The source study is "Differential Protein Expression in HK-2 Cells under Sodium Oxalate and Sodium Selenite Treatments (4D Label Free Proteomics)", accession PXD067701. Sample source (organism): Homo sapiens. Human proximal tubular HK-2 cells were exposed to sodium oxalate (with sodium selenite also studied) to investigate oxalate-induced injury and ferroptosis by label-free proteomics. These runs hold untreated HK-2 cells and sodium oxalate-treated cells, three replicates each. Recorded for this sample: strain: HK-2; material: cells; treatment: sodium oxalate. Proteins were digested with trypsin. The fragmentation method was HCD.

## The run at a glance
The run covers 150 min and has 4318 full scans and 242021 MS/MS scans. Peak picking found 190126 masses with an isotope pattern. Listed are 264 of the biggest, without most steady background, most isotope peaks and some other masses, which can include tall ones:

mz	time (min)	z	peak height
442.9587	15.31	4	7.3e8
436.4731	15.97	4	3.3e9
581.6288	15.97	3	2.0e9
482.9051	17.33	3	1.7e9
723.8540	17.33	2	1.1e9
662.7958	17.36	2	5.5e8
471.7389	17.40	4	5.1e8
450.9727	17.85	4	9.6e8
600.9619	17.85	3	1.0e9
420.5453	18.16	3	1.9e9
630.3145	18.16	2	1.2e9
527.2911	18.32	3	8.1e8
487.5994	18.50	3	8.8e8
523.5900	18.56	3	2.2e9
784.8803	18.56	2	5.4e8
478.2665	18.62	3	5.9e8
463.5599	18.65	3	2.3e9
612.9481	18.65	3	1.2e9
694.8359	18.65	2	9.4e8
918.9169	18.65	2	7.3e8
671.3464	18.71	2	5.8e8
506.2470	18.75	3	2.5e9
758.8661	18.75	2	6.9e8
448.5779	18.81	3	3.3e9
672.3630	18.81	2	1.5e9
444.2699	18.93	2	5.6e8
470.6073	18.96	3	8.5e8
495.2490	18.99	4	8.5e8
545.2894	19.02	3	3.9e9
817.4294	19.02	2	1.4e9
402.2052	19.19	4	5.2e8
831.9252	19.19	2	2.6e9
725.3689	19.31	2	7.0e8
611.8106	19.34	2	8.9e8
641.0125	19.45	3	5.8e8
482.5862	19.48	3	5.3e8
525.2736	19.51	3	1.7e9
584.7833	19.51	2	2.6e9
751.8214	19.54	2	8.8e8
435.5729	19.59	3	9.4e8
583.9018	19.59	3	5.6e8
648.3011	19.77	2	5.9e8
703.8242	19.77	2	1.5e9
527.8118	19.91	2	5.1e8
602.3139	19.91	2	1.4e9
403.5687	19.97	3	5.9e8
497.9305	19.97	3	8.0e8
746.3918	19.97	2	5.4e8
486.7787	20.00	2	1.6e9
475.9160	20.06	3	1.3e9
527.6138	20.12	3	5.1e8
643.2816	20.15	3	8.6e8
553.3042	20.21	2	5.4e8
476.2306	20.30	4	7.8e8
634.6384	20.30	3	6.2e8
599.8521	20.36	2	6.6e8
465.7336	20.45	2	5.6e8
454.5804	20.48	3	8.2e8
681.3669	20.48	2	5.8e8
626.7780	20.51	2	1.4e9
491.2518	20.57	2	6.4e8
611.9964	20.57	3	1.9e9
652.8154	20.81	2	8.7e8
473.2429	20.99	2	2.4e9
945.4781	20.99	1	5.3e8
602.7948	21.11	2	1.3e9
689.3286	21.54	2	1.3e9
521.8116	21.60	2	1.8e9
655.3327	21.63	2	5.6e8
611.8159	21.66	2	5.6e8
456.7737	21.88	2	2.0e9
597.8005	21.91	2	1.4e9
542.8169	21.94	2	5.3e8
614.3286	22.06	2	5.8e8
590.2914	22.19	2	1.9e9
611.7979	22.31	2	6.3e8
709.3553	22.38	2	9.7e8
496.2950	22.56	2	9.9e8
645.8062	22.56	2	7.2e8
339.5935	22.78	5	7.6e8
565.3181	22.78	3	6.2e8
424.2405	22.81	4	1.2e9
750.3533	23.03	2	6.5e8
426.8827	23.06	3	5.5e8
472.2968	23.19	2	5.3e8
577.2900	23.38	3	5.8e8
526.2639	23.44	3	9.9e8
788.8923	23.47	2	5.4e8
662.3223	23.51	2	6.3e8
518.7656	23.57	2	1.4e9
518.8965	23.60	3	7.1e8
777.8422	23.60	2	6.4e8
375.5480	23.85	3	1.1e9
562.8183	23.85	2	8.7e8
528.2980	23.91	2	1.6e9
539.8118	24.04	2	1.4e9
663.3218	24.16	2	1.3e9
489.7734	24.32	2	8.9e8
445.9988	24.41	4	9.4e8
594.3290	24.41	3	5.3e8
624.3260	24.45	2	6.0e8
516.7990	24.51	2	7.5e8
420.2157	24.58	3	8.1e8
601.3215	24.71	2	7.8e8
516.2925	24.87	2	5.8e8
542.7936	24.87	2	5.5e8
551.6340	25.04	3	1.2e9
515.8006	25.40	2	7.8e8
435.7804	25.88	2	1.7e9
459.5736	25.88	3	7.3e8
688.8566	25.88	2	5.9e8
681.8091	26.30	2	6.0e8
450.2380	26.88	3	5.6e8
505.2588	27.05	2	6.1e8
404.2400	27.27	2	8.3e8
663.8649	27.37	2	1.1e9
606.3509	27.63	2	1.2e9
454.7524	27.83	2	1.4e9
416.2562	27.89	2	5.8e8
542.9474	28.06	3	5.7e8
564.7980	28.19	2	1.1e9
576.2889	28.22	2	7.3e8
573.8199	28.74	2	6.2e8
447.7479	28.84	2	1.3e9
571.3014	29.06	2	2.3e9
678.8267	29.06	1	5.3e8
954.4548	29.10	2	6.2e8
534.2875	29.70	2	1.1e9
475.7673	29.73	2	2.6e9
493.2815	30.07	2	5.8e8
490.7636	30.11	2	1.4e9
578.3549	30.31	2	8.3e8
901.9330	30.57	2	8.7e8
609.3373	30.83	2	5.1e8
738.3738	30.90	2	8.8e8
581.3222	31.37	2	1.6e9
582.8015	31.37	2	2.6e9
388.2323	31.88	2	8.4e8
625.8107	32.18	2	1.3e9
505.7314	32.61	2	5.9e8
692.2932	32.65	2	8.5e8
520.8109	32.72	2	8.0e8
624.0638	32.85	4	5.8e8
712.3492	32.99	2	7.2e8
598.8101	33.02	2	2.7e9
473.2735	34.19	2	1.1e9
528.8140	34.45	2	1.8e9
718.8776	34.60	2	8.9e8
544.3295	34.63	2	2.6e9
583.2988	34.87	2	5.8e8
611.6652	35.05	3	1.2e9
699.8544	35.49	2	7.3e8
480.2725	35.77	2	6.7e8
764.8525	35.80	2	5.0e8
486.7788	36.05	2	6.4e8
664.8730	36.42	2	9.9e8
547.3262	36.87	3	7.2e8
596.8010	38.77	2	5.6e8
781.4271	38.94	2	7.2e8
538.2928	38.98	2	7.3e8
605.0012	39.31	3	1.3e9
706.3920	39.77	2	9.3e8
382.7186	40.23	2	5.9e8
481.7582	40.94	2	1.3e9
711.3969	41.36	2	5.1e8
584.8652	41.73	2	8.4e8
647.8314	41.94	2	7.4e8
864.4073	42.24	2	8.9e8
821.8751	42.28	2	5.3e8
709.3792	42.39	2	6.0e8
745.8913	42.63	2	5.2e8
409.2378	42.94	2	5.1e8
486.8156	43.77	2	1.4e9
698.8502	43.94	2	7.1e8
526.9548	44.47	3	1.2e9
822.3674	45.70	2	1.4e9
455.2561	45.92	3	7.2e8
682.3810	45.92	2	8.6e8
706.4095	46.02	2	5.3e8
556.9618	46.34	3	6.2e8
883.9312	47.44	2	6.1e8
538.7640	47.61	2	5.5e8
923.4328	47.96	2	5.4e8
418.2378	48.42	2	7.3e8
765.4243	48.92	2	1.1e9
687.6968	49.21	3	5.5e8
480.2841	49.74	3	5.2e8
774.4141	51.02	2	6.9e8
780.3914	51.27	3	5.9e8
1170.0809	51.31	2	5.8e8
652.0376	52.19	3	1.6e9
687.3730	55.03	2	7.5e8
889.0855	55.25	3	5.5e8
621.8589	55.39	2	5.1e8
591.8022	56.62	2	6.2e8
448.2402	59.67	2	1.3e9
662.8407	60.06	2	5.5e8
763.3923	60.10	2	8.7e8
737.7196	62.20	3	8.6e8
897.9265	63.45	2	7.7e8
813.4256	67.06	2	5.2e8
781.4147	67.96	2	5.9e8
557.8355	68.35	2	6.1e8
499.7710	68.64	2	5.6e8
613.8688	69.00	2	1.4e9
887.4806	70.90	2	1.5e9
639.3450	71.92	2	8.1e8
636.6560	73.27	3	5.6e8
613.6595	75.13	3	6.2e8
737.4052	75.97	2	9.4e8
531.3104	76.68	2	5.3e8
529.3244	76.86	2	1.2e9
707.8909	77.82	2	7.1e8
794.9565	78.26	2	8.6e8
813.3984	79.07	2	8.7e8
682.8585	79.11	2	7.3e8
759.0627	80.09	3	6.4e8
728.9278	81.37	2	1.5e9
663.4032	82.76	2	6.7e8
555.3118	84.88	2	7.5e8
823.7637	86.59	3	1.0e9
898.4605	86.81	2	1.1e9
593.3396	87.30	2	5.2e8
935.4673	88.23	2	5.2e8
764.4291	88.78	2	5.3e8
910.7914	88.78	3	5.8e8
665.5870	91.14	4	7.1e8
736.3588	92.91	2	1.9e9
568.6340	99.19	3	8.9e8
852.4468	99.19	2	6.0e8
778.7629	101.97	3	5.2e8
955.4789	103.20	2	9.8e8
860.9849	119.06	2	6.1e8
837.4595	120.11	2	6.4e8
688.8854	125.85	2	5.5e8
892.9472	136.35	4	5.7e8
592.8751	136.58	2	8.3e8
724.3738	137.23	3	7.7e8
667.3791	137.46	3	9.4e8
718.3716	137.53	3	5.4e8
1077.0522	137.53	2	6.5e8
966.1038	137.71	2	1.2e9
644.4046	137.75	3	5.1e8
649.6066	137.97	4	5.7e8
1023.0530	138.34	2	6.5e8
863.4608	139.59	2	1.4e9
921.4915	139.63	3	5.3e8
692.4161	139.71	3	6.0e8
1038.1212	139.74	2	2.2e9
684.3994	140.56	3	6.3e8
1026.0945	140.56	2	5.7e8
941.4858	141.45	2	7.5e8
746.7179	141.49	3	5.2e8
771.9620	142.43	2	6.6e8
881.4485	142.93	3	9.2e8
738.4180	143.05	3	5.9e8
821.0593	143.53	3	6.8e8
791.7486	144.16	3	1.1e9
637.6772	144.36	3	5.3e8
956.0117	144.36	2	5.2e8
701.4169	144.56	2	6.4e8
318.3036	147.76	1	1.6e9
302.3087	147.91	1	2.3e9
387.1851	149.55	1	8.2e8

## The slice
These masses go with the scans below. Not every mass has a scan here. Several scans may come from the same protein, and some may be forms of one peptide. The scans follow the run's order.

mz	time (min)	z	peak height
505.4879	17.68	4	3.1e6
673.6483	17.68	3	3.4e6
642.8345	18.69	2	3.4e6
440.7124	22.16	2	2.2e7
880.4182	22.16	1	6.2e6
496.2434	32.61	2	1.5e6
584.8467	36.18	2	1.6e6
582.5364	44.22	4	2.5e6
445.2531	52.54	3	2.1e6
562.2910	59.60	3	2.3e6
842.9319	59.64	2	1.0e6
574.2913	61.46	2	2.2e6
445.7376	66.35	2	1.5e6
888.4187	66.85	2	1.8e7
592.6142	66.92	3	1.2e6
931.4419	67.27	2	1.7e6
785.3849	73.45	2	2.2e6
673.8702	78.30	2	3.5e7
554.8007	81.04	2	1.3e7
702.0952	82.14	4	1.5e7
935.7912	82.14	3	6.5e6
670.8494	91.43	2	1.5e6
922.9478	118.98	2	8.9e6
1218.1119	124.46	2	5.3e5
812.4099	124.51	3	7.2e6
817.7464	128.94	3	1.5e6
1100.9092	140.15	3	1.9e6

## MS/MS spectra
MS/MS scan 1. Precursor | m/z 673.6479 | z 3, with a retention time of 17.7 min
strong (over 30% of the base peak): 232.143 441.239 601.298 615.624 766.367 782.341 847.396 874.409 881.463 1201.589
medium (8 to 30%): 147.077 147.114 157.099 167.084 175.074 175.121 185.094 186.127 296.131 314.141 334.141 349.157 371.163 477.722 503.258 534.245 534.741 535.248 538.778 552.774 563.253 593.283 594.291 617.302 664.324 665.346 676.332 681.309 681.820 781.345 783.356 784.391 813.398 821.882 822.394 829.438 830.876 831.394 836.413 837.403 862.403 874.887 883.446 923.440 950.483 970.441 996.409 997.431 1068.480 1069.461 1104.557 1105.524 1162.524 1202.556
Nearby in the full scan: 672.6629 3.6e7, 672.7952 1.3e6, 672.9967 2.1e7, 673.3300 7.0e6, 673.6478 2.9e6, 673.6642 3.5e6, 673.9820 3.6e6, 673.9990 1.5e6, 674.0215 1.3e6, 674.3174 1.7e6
Fragment annotation: 175.121 is y1 +R, 232.143 is y2 +G, 563.253 is y5 +SED, 676.332 is y6 +I, 813.398 is y7 +H, 552.774 is y10++ +PGH, 1201.589 is y11 +P, 601.298 is y11++, 681.309 is y12++ +C[Carbamidomethyl], 766.367 is y14++ +GL, 830.876 is y15++ +E, 874.409 is y16++ +S, 615.624 is y17+++ +P, 175.074 is b2 +SS, 1069.461 is b11, 821.882 is y15-H2O++, 147.077 is a2, 296.131 is internal-PSE-H2O, 314.141 is internal-PSE, 371.163 is internal-PSEG
Peptide call: SSPSEGLC[Carbamidomethyl]PPGHHISEDGR (0.99)

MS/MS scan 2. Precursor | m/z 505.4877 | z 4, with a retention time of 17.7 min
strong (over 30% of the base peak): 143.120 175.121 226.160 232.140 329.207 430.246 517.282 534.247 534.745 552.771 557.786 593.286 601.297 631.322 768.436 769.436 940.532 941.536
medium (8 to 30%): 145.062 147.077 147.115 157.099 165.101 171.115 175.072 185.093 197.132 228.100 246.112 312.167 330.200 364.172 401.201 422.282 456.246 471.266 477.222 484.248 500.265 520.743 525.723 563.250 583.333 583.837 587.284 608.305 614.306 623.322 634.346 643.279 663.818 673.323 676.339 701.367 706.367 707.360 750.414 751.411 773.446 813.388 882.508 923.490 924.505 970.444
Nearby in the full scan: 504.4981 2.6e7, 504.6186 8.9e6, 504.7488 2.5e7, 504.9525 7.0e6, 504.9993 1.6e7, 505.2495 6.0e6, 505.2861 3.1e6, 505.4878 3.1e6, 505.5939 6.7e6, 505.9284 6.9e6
Same neutral mass as scan 1, at another charge and at about the same time. The peaks in common include scan 1's b2, y1, y2, y5, y6, y7, y10++ and y11++.
Fragment annotation: 175.121 is y1 +R, 232.140 is y2 +G, 563.250 is y5 +SED, 676.339 is y6 +I, 813.388 is y7 +H, 552.771 is y10++ +PGH, 601.297 is y11++ +P, 401.201 is y11+++, 175.072 is b2 +SS, 147.077 is a2
Peptide call: SSPSEGLC[Carbamidomethyl]PPGHHISEDGR (0.90)

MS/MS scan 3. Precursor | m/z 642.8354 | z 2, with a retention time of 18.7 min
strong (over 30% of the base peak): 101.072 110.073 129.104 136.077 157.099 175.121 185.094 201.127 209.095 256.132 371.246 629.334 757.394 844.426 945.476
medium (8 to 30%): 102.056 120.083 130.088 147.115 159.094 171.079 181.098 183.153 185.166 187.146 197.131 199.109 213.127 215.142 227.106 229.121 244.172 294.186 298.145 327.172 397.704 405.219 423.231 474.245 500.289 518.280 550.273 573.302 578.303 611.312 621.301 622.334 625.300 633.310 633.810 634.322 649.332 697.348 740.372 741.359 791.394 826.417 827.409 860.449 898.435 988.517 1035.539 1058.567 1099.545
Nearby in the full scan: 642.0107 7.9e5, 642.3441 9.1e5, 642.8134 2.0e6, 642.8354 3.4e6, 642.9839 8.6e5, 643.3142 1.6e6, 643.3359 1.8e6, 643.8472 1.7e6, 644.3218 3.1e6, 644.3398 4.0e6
Fragment annotation: 175.121 is y1 +R, 371.246 is y3 +PV, 500.289 is y4 +E, 629.334 is y5 +E, 757.394 is y6 +Q, 844.426 is y7 +S, 945.476 is y8 +T, 1058.567 is y9 +I, 227.106 is b2 +EP, 740.372 is y6-NH3, 826.417 is y7-H2O, 209.095 is b2-H2O, 423.231 is b4-H2O, 102.056 is a1, 199.109 is a2, 634.322 is p-NH3++, 187.146 is internal-IT-CO, 197.131 is internal-PV, 215.142 is internal-IT, 101.072 is Imm-Q
Peptide call: EPITSQEEPVR (0.99)

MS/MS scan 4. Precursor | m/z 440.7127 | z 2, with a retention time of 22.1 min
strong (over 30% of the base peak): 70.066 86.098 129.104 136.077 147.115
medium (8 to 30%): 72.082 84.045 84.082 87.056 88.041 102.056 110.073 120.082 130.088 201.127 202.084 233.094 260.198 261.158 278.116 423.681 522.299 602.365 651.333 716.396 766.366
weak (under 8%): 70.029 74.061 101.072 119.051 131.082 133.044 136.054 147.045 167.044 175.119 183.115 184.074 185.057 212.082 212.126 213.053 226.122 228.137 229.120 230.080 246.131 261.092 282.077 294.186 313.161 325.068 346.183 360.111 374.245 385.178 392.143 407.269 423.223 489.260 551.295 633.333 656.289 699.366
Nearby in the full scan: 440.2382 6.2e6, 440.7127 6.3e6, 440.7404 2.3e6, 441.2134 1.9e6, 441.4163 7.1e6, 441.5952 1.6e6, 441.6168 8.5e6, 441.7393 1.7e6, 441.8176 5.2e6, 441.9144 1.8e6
Fragment annotation: 147.115 is y1 +K, 294.186 is y2 +F, 423.223 is y3 +E, 522.299 is y4 +V, 651.333 is y5 +E, 766.366 is y6 +D, 230.080 is b3 +GGD, 129.104 is y1-H2O, 130.088 is y1-NH3, 633.333 is y5-H2O, 87.056 is a2, 202.084 is a3, 72.082 is Imm-V, 84.045 is Imm-E-H2O, 84.082 is Imm-K-NH3, 88.041 is Imm-D, 102.056 is Imm-E, 120.082 is Imm-F
Peptide call: GGDEVEFK (0.99)

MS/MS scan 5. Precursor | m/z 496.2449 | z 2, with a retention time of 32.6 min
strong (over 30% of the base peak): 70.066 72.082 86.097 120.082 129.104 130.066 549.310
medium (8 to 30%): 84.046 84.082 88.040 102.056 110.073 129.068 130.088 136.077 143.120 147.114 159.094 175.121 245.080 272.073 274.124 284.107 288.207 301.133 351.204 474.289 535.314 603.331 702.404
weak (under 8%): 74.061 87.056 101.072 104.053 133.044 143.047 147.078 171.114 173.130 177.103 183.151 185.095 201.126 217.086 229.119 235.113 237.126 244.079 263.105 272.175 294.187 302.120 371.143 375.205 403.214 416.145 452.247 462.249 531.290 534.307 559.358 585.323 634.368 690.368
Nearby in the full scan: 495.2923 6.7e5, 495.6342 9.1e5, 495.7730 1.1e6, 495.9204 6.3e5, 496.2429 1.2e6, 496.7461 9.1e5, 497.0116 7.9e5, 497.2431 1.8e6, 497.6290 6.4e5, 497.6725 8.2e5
Fragment annotation: 175.121 is y1 +R, 288.207 is y2 +L, 474.289 is y3 +W, 603.331 is y4 +E, 702.404 is y5 +V, 585.323 is y4-H2O, 272.073 is b2-H2O, 371.143 is b3-H2O, 102.056 is a1, 72.082 is Imm-V, 84.046 is Imm-E-H2O, 86.097 is Imm-L/I, 133.044 is Imm-C(cam), 159.094 is Imm-W
Peptide call: EC[Carbamidomethyl]VEWLR (0.99)

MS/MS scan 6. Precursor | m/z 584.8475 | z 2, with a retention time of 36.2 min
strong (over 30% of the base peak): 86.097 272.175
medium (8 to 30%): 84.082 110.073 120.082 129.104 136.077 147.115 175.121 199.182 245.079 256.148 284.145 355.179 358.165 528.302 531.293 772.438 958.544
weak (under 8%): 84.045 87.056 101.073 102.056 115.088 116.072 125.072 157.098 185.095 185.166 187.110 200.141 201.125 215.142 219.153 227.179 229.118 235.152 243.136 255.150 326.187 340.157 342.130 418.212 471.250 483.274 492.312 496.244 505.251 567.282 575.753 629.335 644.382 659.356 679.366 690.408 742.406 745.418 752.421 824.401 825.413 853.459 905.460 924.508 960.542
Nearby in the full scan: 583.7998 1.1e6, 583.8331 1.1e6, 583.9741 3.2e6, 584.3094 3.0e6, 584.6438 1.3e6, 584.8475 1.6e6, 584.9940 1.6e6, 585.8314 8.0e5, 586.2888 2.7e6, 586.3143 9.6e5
Fragment annotation: 175.121 is y1 +R, 531.293 is y5, 659.356 is y6 +Q, 772.438 is y7 +L, 958.544 is y9 +SV, 528.302 is y10++ +P, 84.045 is Imm-E-H2O, 86.097 is Imm-L/I, 101.073 is Imm-Q, 102.056 is Imm-E
Peptide call: IPSVLQGEVAR (0.85)

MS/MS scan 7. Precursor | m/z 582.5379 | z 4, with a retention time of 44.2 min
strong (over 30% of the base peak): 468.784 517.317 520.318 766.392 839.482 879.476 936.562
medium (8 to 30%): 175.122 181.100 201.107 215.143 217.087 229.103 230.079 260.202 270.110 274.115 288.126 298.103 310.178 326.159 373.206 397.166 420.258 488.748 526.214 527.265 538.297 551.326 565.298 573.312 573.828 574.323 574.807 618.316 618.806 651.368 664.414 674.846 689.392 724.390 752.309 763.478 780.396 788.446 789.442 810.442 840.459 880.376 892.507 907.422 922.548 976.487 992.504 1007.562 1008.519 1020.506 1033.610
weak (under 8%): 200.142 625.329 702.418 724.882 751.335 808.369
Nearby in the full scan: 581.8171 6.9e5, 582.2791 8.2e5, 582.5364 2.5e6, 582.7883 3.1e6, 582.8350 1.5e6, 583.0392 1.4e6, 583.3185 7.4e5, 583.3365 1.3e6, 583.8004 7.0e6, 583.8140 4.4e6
Fragment annotation: 175.122 is y1 +R, 538.297 is y4 +SIY, 625.329 is y5 +S, 724.390 is y6 +V, 976.487 is y8 +HD, 488.748 is y8++, 674.846 is y11++ +IC[Carbamidomethyl]V, 397.166 is b3 +C[Carbamidomethyl]HV, 526.214 is b4 +E, 752.309 is b6 +PE, 880.376 is b7 +Q
Peptide call: C[Carbamidomethyl]HVEPEQVIC[Carbamidomethyl]VHDVSSIYR (0.90)

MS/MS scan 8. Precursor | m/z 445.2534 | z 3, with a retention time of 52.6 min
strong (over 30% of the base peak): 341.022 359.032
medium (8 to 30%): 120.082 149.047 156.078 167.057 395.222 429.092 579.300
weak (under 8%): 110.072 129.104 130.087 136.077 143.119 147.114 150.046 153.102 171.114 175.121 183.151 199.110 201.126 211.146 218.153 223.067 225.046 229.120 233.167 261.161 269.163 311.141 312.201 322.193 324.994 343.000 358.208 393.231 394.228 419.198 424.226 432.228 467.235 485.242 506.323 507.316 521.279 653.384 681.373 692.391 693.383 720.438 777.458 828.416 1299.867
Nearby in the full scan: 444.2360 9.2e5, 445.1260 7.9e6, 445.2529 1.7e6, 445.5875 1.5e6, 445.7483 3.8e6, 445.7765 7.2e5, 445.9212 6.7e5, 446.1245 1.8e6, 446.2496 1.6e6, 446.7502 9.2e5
Fragment annotation: 175.121 is y1 +R, 322.193 is y2 +F, 393.231 is y3 +A, 506.323 is y4 +I, 653.384 is y5 +F, 485.242 is b5, 681.373 is b7 +PV, 467.235 is b5-H2O, 120.082 is Imm-F
Peptide call: KPDGSPVFIAFR (0.90)

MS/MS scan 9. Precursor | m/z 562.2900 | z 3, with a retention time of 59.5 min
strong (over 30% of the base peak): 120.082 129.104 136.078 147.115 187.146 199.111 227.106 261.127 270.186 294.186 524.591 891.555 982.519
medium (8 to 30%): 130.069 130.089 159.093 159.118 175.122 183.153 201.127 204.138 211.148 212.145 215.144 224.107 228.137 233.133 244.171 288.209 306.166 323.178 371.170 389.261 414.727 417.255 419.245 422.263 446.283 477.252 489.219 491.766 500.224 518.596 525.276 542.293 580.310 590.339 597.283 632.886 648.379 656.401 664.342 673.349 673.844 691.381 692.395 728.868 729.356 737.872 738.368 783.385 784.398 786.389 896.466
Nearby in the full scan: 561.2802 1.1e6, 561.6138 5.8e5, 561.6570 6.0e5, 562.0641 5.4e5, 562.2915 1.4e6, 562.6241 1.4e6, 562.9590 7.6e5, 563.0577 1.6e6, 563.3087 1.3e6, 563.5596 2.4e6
Fragment annotation: 147.115 is y1 +K, 204.138 is y2 +G, 477.252 is y4 +SW, 590.339 is y5 +L, 691.381 is y6 +T, 414.727 is y7++ +H, 982.519 is y9 +PG, 491.766 is y9++, 542.293 is y10++ +T, 786.389 is y14++, 524.591 is y14+++, 211.148 is b2 +LP, 129.104 is y1-H2O, 130.089 is y1-NH3, 664.342 is y12-H2O++, 729.356 is y13-NH3++, 183.153 is a2, 120.082 is Imm-F, 159.093 is Imm-W
Peptide call: LPEFDTPGHTLSWGK (0.99)

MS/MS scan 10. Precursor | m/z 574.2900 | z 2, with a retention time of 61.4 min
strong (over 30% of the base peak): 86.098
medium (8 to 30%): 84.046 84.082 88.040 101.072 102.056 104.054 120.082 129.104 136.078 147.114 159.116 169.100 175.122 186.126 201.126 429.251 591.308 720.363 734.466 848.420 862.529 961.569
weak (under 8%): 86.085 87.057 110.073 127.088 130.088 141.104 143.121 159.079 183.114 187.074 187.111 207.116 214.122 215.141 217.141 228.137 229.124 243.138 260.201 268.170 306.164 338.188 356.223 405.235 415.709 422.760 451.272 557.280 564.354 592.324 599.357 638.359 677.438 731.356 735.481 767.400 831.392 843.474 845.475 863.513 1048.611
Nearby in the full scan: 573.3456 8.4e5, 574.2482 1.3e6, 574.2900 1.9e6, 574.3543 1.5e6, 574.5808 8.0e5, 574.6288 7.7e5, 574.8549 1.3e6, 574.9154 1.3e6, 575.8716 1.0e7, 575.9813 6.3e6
Fragment annotation: 175.122 is y1 +R, 306.164 is y2 +M, 405.235 is y3 +V, 720.363 is y5 +EW, 848.420 is y6 +Q, 187.074 is b2 +DA, 831.392 is y6-NH3, 415.709 is y6-H2O++, 88.040 is a1, 159.079 is a2, 557.280 is internal-IQEW, 84.046 is Imm-E-H2O, 86.098 is Imm-L/I, 101.072 is Imm-Q, 102.056 is Imm-E, 104.054 is Imm-M
Peptide call: DAIQEWVMR (0.95)

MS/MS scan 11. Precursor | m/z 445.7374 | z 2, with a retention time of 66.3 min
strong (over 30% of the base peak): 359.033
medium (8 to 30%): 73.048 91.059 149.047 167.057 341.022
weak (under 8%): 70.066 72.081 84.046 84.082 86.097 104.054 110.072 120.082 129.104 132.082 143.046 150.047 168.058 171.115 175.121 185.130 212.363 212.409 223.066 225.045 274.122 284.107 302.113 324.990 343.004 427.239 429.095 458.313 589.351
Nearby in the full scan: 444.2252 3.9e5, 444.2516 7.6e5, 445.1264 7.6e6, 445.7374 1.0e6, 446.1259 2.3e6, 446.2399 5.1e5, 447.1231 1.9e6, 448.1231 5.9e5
Fragment annotation: 175.121 is y1 +R, 458.313 is y4 +AVI, 589.351 is y5 +M, 302.113 is b2 +DW, 284.107 is b2-H2O, 274.122 is a2, 72.081 is Imm-V, 86.097 is Imm-L/I, 104.054 is Imm-M
Peptide call: DWMAVIR (0.45)

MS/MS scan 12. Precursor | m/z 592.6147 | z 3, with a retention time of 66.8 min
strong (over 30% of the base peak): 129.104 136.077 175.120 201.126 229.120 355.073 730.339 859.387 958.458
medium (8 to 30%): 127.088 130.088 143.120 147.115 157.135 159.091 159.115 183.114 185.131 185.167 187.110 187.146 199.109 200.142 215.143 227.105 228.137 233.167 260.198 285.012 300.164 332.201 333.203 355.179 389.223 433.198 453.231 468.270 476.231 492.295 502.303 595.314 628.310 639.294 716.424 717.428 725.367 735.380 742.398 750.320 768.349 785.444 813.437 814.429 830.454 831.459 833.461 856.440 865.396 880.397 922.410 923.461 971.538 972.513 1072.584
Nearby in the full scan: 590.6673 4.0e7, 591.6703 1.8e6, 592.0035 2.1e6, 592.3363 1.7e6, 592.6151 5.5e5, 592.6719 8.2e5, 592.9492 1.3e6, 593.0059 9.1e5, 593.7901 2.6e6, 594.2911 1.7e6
Fragment annotation: 175.120 is y1 +R, 476.231 is y3 +WD, 639.294 is y4 +Y, 768.349 is y5 +E, 865.396 is y6 +P, 433.198 is y6++, 922.410 is y7 +G, 355.179 is b3 +APW, 468.270 is b4 +I, 725.367 is b6 +EQ, 750.320 is y5-H2O, 136.077 is Imm-Y, 159.091 is Imm-W
Peptide call: APWIEQEGPEYWDR (0.99)

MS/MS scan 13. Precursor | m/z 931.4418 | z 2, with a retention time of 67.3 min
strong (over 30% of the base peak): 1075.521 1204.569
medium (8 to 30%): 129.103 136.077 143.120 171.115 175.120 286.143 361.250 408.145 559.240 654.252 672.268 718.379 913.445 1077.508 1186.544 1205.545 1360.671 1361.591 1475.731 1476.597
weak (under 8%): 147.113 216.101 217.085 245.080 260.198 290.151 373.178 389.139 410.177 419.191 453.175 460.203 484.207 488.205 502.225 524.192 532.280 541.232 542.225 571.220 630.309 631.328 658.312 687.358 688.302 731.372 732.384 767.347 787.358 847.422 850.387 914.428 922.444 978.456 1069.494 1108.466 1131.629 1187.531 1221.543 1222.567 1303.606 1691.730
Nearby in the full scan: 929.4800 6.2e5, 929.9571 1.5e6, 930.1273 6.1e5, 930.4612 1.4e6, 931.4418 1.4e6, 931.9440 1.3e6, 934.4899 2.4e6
Fragment annotation: 175.120 is y1 +R, 290.151 is y2 +D, 419.191 is y3 +E, 532.280 is y4 +L, 718.379 is y6 +SV, 847.422 is y7 +E, 978.456 is y8 +M, 1075.521 is y9 +P, 1204.569 is y10 +E, 1360.671 is y12 +GV, 1691.730 is y15 +DTD, 171.115 is b2 +AV, 286.143 is b3 +D, 502.225 is b5 +TD, 559.240 is b6 +G, 658.312 is b7 +V, 787.358 is b8 +E, 1186.544 is y10-H2O, 1187.531 is y10-NH3, 484.207 is b5-H2O, 541.232 is b6-H2O, 143.120 is a2, 922.444 is p-H2O++, 217.085 is internal-DT, 245.080 is internal-ED, 373.178 is internal-TDGV
Peptide call: AVDTDGVEPMESVLEDR (0.99)

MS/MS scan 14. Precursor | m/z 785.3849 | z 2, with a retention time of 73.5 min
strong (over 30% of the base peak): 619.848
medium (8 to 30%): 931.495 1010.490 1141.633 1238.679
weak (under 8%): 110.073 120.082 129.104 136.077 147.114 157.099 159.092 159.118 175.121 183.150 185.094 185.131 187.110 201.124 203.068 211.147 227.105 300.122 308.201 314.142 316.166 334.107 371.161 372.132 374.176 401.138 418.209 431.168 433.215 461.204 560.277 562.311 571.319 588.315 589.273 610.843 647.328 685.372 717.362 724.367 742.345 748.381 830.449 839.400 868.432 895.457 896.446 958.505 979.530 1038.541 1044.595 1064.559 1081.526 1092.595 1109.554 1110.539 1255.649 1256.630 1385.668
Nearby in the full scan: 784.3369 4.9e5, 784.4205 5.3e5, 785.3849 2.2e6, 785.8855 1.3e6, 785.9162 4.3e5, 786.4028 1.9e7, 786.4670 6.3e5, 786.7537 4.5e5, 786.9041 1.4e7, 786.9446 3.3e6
Fragment annotation: 175.121 is y1 +R, 647.328 is y5, 748.381 is y6 +T, 895.457 is y7 +F, 1010.490 is y8 +D, 1109.554 is y9 +V, 1256.630 is y10 +F, 1385.668 is y11 +E, 185.094 is b2 +SP, 314.142 is b3 +E, 461.204 is b4 +F, 560.277 is b5 +V, 157.099 is a2, 433.215 is a4, 120.082 is Imm-F
Peptide call: SPEFVDFTAQC[Carbamidomethyl]LR (0.99)

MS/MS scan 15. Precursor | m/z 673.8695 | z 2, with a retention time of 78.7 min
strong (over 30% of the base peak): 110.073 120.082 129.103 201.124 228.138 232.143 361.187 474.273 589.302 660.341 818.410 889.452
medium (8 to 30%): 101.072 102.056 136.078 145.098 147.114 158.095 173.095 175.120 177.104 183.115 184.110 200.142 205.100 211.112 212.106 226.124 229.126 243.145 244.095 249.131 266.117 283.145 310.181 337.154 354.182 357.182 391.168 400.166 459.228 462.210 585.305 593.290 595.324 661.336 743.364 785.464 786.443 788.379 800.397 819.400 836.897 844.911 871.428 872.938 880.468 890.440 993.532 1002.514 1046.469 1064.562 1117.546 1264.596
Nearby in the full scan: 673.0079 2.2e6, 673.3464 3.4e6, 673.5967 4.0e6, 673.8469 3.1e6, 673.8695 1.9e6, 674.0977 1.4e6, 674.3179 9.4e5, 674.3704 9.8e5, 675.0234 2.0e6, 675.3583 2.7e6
Fragment annotation: 147.114 is y1 +K, 310.181 is y2 +Y, 595.324 is y4 +WV, 880.468 is y7 +AVD, 212.106 is b2 +NP, 283.145 is b3 +A, 354.182 is b4 +A, 129.103 is y1-H2O, 266.117 is b3-NH3, 337.154 is b4-NH3, 184.110 is a2, 136.078 is Imm-Y
Peptide call: NPAAIAVDWVYK (0.85)

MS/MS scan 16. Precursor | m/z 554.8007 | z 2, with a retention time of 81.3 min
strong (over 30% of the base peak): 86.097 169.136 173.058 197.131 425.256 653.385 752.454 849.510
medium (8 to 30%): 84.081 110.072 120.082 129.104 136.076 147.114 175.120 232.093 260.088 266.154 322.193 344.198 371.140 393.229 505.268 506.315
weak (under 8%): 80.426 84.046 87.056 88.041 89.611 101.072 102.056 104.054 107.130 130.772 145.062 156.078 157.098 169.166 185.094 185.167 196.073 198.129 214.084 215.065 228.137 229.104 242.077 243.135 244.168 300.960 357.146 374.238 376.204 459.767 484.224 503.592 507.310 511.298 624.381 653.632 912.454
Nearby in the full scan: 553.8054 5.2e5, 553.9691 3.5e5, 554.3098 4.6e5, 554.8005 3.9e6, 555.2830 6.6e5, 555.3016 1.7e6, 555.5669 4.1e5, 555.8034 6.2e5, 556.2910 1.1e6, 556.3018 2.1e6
Against scan 8, this peptide measures about 225.15 Da lighter. Recurring here: scan 8's y1, y2, y3, y4 and y5. Moved by the same mass: that scan's b5 to 260.088 (b3 here).
Fragment annotation: 175.120 is y1 +R, 322.193 is y2 +F, 393.229 is y3 +A, 506.315 is y4 +I, 653.385 is y5 +F, 752.454 is y6 +V, 849.510 is y7 +P, 425.256 is y7++, 173.058 is b2 +DG, 260.088 is b3 +S, 357.146 is b4 +P, 376.204 is y3-NH3, 459.767 is y8-H2O++, 242.077 is b3-H2O, 88.041 is a1, 145.062 is a2, 232.093 is a3, 157.098 is internal-SP-CO, 169.136 is internal-PV-CO, 185.094 is internal-SP, 197.131 is internal-PV, 344.198 is internal-PVF, 86.097 is Imm-L/I, 120.082 is Imm-F
Peptide call: DGSPVFIAFR (0.99)

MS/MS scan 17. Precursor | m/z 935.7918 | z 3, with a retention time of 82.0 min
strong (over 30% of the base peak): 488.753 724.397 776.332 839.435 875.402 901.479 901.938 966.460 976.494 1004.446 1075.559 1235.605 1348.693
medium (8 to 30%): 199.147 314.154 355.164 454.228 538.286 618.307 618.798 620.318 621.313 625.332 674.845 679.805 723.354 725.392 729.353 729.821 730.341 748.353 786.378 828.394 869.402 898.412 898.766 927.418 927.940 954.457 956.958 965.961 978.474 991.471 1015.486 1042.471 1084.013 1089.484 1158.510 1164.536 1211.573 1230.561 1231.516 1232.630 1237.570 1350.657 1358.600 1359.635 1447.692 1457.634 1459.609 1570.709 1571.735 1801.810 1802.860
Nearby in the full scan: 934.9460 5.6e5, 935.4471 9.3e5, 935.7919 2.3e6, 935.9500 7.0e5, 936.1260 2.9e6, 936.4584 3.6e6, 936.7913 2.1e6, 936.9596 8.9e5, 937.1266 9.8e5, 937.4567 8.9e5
Compared with scan 7, the neutral mass is about 478.23 Da heavier. Shared peaks include scan 7's y5, y6, y8, y8++ and y11++. Moved by the same mass: that scan's b3 to 875.402 (b7 here), b4 to 1004.446 (b8 here), b6 to 1230.561 (b10 here), b7 to 1358.600 (b11 here).
Fragment annotation: 625.332 is y5, 724.397 is y6 +V, 839.435 is y7 +D, 976.494 is y8 +H, 488.753 is y8++, 1075.559 is y9 +V, 538.286 is y9++, 1235.605 is y10 +C[Carbamidomethyl], 618.307 is y10++, 1348.693 is y11 +I, 674.845 is y11++, 965.961 is y16++, 1015.486 is y17++ +V, 1084.013 is y18++ +H, 1237.570 is y20++ +FC[Carbamidomethyl], 776.332 is b6, 875.402 is b7 +V, 1004.446 is b8 +E, 1230.561 is b10 +PE, 1358.600 is b11 +Q, 679.805 is b11++, 1457.634 is b12 +V, 729.353 is b12++, 1570.709 is b13 +I, 956.958 is y16-H2O++, 314.154 is b3-H2O, 355.164 is internal-PEQ, 966.460 is y16++ isotope
Peptide call: ISMFC[Carbamidomethyl]HVEPEQVIC[Carbamidomethyl]VHDVSSIYR (0.99)

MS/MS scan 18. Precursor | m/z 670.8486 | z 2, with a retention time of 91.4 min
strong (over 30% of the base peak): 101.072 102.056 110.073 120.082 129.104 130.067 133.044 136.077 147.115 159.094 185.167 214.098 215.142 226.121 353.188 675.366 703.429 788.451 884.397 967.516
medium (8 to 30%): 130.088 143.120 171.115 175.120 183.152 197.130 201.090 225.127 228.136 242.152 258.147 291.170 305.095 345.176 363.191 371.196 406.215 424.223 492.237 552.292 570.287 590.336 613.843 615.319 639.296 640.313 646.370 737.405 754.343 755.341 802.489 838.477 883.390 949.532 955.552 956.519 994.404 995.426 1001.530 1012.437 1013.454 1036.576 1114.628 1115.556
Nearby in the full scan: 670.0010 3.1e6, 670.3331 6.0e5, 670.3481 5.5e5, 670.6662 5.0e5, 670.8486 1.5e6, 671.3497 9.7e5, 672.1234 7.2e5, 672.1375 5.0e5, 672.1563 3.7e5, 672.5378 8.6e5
Fragment annotation: 147.115 is y1 +K, 406.215 is y3 +MQ, 590.336 is y5 +AL, 703.429 is y6 +L, 802.489 is y7 +V, 1036.576 is y9 +SF, 305.095 is b3 +SGC[Carbamidomethyl], 129.104 is y1-H2O, 130.088 is y1-NH3, 258.147 is y2-NH3, 101.072 is Imm-Q, 120.082 is Imm-F, 133.044 is Imm-C(cam)
Peptide call: SGC[Carbamidomethyl]SFVLALMQK (0.99)

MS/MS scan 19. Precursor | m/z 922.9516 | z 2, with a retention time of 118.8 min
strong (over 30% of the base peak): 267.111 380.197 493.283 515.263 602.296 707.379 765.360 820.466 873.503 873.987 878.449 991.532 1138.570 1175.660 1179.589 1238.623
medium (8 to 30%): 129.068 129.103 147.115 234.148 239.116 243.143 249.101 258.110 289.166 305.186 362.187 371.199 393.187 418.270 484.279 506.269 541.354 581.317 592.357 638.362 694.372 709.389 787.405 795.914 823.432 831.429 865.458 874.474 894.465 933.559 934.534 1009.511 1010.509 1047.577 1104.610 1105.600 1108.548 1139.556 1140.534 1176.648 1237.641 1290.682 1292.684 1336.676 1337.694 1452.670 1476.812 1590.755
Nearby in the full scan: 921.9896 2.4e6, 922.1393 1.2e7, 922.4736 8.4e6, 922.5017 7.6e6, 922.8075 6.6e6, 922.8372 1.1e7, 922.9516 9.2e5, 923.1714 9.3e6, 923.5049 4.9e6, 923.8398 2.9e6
Fragment annotation: 147.115 is y1 +K, 393.187 is y3 +MD, 506.269 is y4 +L, 1108.548 is y9, 1179.589 is y10 +A, 1292.684 is y11 +L, 1452.670 is b13, 129.103 is y1-H2O, 874.474 is y7-H2O
Peptide call: SGTFC[Carbamidomethyl]LADTC[Carbamidomethyl]LLLMDK (0.90)

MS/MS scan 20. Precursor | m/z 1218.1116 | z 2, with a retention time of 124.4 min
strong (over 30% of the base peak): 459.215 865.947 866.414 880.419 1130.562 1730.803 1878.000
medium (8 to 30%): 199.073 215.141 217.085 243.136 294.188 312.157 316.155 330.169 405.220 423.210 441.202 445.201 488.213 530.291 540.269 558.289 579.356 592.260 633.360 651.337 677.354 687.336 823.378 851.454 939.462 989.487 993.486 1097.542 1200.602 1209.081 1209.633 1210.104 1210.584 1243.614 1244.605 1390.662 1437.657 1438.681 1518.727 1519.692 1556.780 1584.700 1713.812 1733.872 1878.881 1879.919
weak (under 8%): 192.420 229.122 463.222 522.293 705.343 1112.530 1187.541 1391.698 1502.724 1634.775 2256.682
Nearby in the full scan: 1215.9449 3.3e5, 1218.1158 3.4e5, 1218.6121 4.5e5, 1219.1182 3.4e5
Fragment annotation: 522.293 is y4, 651.337 is y5 +E, 823.378 is y7 +GD, 880.419 is y8 +G, 993.486 is y9 +L, 1130.562 is y10 +H, 1243.614 is y11 +I, 939.462 is y16++, 243.136 is b2 +EI, 330.169 is b3 +S, 459.215 is b4 +E, 705.343 is b6 +VF, 405.220 is y3-H2O, 1112.530 is y10-H2O, 1713.812 is y15-NH3, 312.157 is b3-H2O, 441.202 is b4-H2O, 540.269 is b5-H2O, 687.336 is b6-H2O, 215.141 is a2, 677.354 is a6, 1209.081 is p-H2O++, 463.222 is internal-SEVF, 488.213 is internal-FPDQ
Peptide call: EISEVFPDQFIHLGGDEVEFK (0.99)

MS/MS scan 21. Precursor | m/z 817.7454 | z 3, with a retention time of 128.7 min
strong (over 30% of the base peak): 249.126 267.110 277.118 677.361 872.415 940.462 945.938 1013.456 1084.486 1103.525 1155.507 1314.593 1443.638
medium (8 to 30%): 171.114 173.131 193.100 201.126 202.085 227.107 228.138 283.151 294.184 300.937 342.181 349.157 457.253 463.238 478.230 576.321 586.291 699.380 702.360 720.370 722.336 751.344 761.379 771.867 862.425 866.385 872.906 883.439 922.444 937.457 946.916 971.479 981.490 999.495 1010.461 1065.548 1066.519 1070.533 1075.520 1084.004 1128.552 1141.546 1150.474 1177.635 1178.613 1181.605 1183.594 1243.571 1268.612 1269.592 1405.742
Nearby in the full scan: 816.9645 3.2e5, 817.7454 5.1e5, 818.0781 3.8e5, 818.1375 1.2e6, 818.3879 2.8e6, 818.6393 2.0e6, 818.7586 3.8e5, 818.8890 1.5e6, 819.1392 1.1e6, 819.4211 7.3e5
Fragment annotation: 1155.507 is y10, 171.114 is b2 +VA, 1070.533 is b10, 922.444 is b17-NH3++
Peptide call: VAN[Deamidated]GQYSHLVLLAAFDC[Carbamidomethyl]IDDTK (0.50); else VANGQ[Deamidated]YSHLVLLAAFDC[Carbamidomethyl]IDDTK (0.05)
Positional isomers that this scan does not fully resolve.

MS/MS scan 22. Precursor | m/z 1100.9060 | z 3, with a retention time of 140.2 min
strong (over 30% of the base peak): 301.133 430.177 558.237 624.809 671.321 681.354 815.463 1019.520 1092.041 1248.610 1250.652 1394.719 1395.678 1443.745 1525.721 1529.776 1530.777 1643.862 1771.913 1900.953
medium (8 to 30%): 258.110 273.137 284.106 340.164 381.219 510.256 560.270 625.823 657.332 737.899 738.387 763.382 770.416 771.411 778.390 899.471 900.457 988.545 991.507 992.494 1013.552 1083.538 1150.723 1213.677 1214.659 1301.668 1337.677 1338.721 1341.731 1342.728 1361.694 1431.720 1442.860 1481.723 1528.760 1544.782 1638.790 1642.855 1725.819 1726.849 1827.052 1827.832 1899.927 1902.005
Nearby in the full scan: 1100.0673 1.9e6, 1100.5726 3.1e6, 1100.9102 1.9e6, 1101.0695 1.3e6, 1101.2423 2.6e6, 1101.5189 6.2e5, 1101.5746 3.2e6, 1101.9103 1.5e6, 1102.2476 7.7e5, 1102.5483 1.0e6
Fragment annotation: 815.463 is y7, 1250.652 is y11, 625.823 is y11++, 1337.677 is y12 +S, 1394.719 is y13 +G, 1525.721 is y14 +M, 763.382 is y14++, 340.164 is b4, 778.390 is b10, 991.507 is b12 +NV, 1248.610 is b14 +QE, 1361.694 is b15 +I
Peptide call: GPQGPGGGGINVQEILTSIMGSPNSHPSEELLK (0.90)
Apparently also in the isolation window: YHEQLSTQSLIELFESFK (2+), giving 301.133 is b2, 381.219 is y3, 430.177 is b3, 510.256 is y4, 558.237 is b4, 657.332 is y5, 671.321 is b5, 770.416 is y6

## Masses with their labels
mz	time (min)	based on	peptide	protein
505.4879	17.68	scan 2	SSPSEGLC[Carbamidomethyl]PPGHHISEDGR	TNFRSF10B
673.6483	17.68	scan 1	SSPSEGLC[Carbamidomethyl]PPGHHISEDGR	TNFRSF10B
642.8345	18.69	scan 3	EPITSQEEPVR	CTPS1
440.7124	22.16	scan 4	GGDEVEFK	HEXB
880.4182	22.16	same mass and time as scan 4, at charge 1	GGDEVEFK	HEXB
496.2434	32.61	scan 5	EC[Carbamidomethyl]VEWLR	HLA-B
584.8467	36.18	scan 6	IPSVLQGEVAR	MED15
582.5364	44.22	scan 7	C[Carbamidomethyl]HVEPEQVIC[Carbamidomethyl]VHDVSSIYR	CTPS1
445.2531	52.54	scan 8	KPDGSPVFIAFR	ALCAM
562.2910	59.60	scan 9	LPEFDTPGHTLSWGK	HEXB
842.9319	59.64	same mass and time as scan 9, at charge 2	LPEFDTPGHTLSWGK	HEXB
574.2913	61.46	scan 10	DAIQEWVMR	CTPS1
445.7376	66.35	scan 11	DWMAVIR (only a guess)	PPP1R10, if the peptide is right
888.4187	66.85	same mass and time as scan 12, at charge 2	APWIEQEGPEYWDR	HLA-B
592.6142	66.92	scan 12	APWIEQEGPEYWDR	HLA-B
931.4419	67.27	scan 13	AVDTDGVEPMESVLEDR	GATC
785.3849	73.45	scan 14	SPEFVDFTAQC[Carbamidomethyl]LR	MAP2K3
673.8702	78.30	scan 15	NPAAIAVDWVYK	VLDLR
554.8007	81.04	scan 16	DGSPVFIAFR	ALCAM
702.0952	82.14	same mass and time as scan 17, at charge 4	ISMFC[Carbamidomethyl]HVEPEQVIC[Carbamidomethyl]VHDVSSIYR	CTPS1
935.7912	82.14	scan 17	ISMFC[Carbamidomethyl]HVEPEQVIC[Carbamidomethyl]VHDVSSIYR	CTPS1
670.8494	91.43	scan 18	SGC[Carbamidomethyl]SFVLALMQK	CAPN1
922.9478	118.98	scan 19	SGTFC[Carbamidomethyl]LADTC[Carbamidomethyl]LLLMDK	PTPN1
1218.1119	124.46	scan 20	EISEVFPDQFIHLGGDEVEFK	HEXB
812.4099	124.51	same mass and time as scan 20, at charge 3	EISEVFPDQFIHLGGDEVEFK	HEXB
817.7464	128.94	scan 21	VAN[Deamidated]GQYSHLVLLAAFDC[Carbamidomethyl]IDDTK (uncertain)	PUM3, if the peptide is right
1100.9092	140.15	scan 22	GPQGPGGGGINVQEILTSIMGSPNSHPSEELLK	PPP1R10

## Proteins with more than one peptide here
- Scans 3, 7, 10 and 17: 4 peptides of CTP synthase 1 (CTPS1, P17812). These scans cover residues 119-127, 230-252 and 343-353 of its 591 residues.
- Scans 4, 9 and 20: 3 peptides of Beta-hexosaminidase subunit beta (HEXB, P07686). These scans cover residues 286-300 and 339-359 of its 556 residues.
- Scans 5 and 12: 2 peptides of HLA class I histocompatibility antigen, B alpha chain (HLA-B, P01889). These scans cover residues 73-86 and 187-193 of its 362 residues.
- Scans 8 and 16: 2 peptides of CD166 antigen (ALCAM, Q13740). These scans cover residues 60-71 of its 583 residues.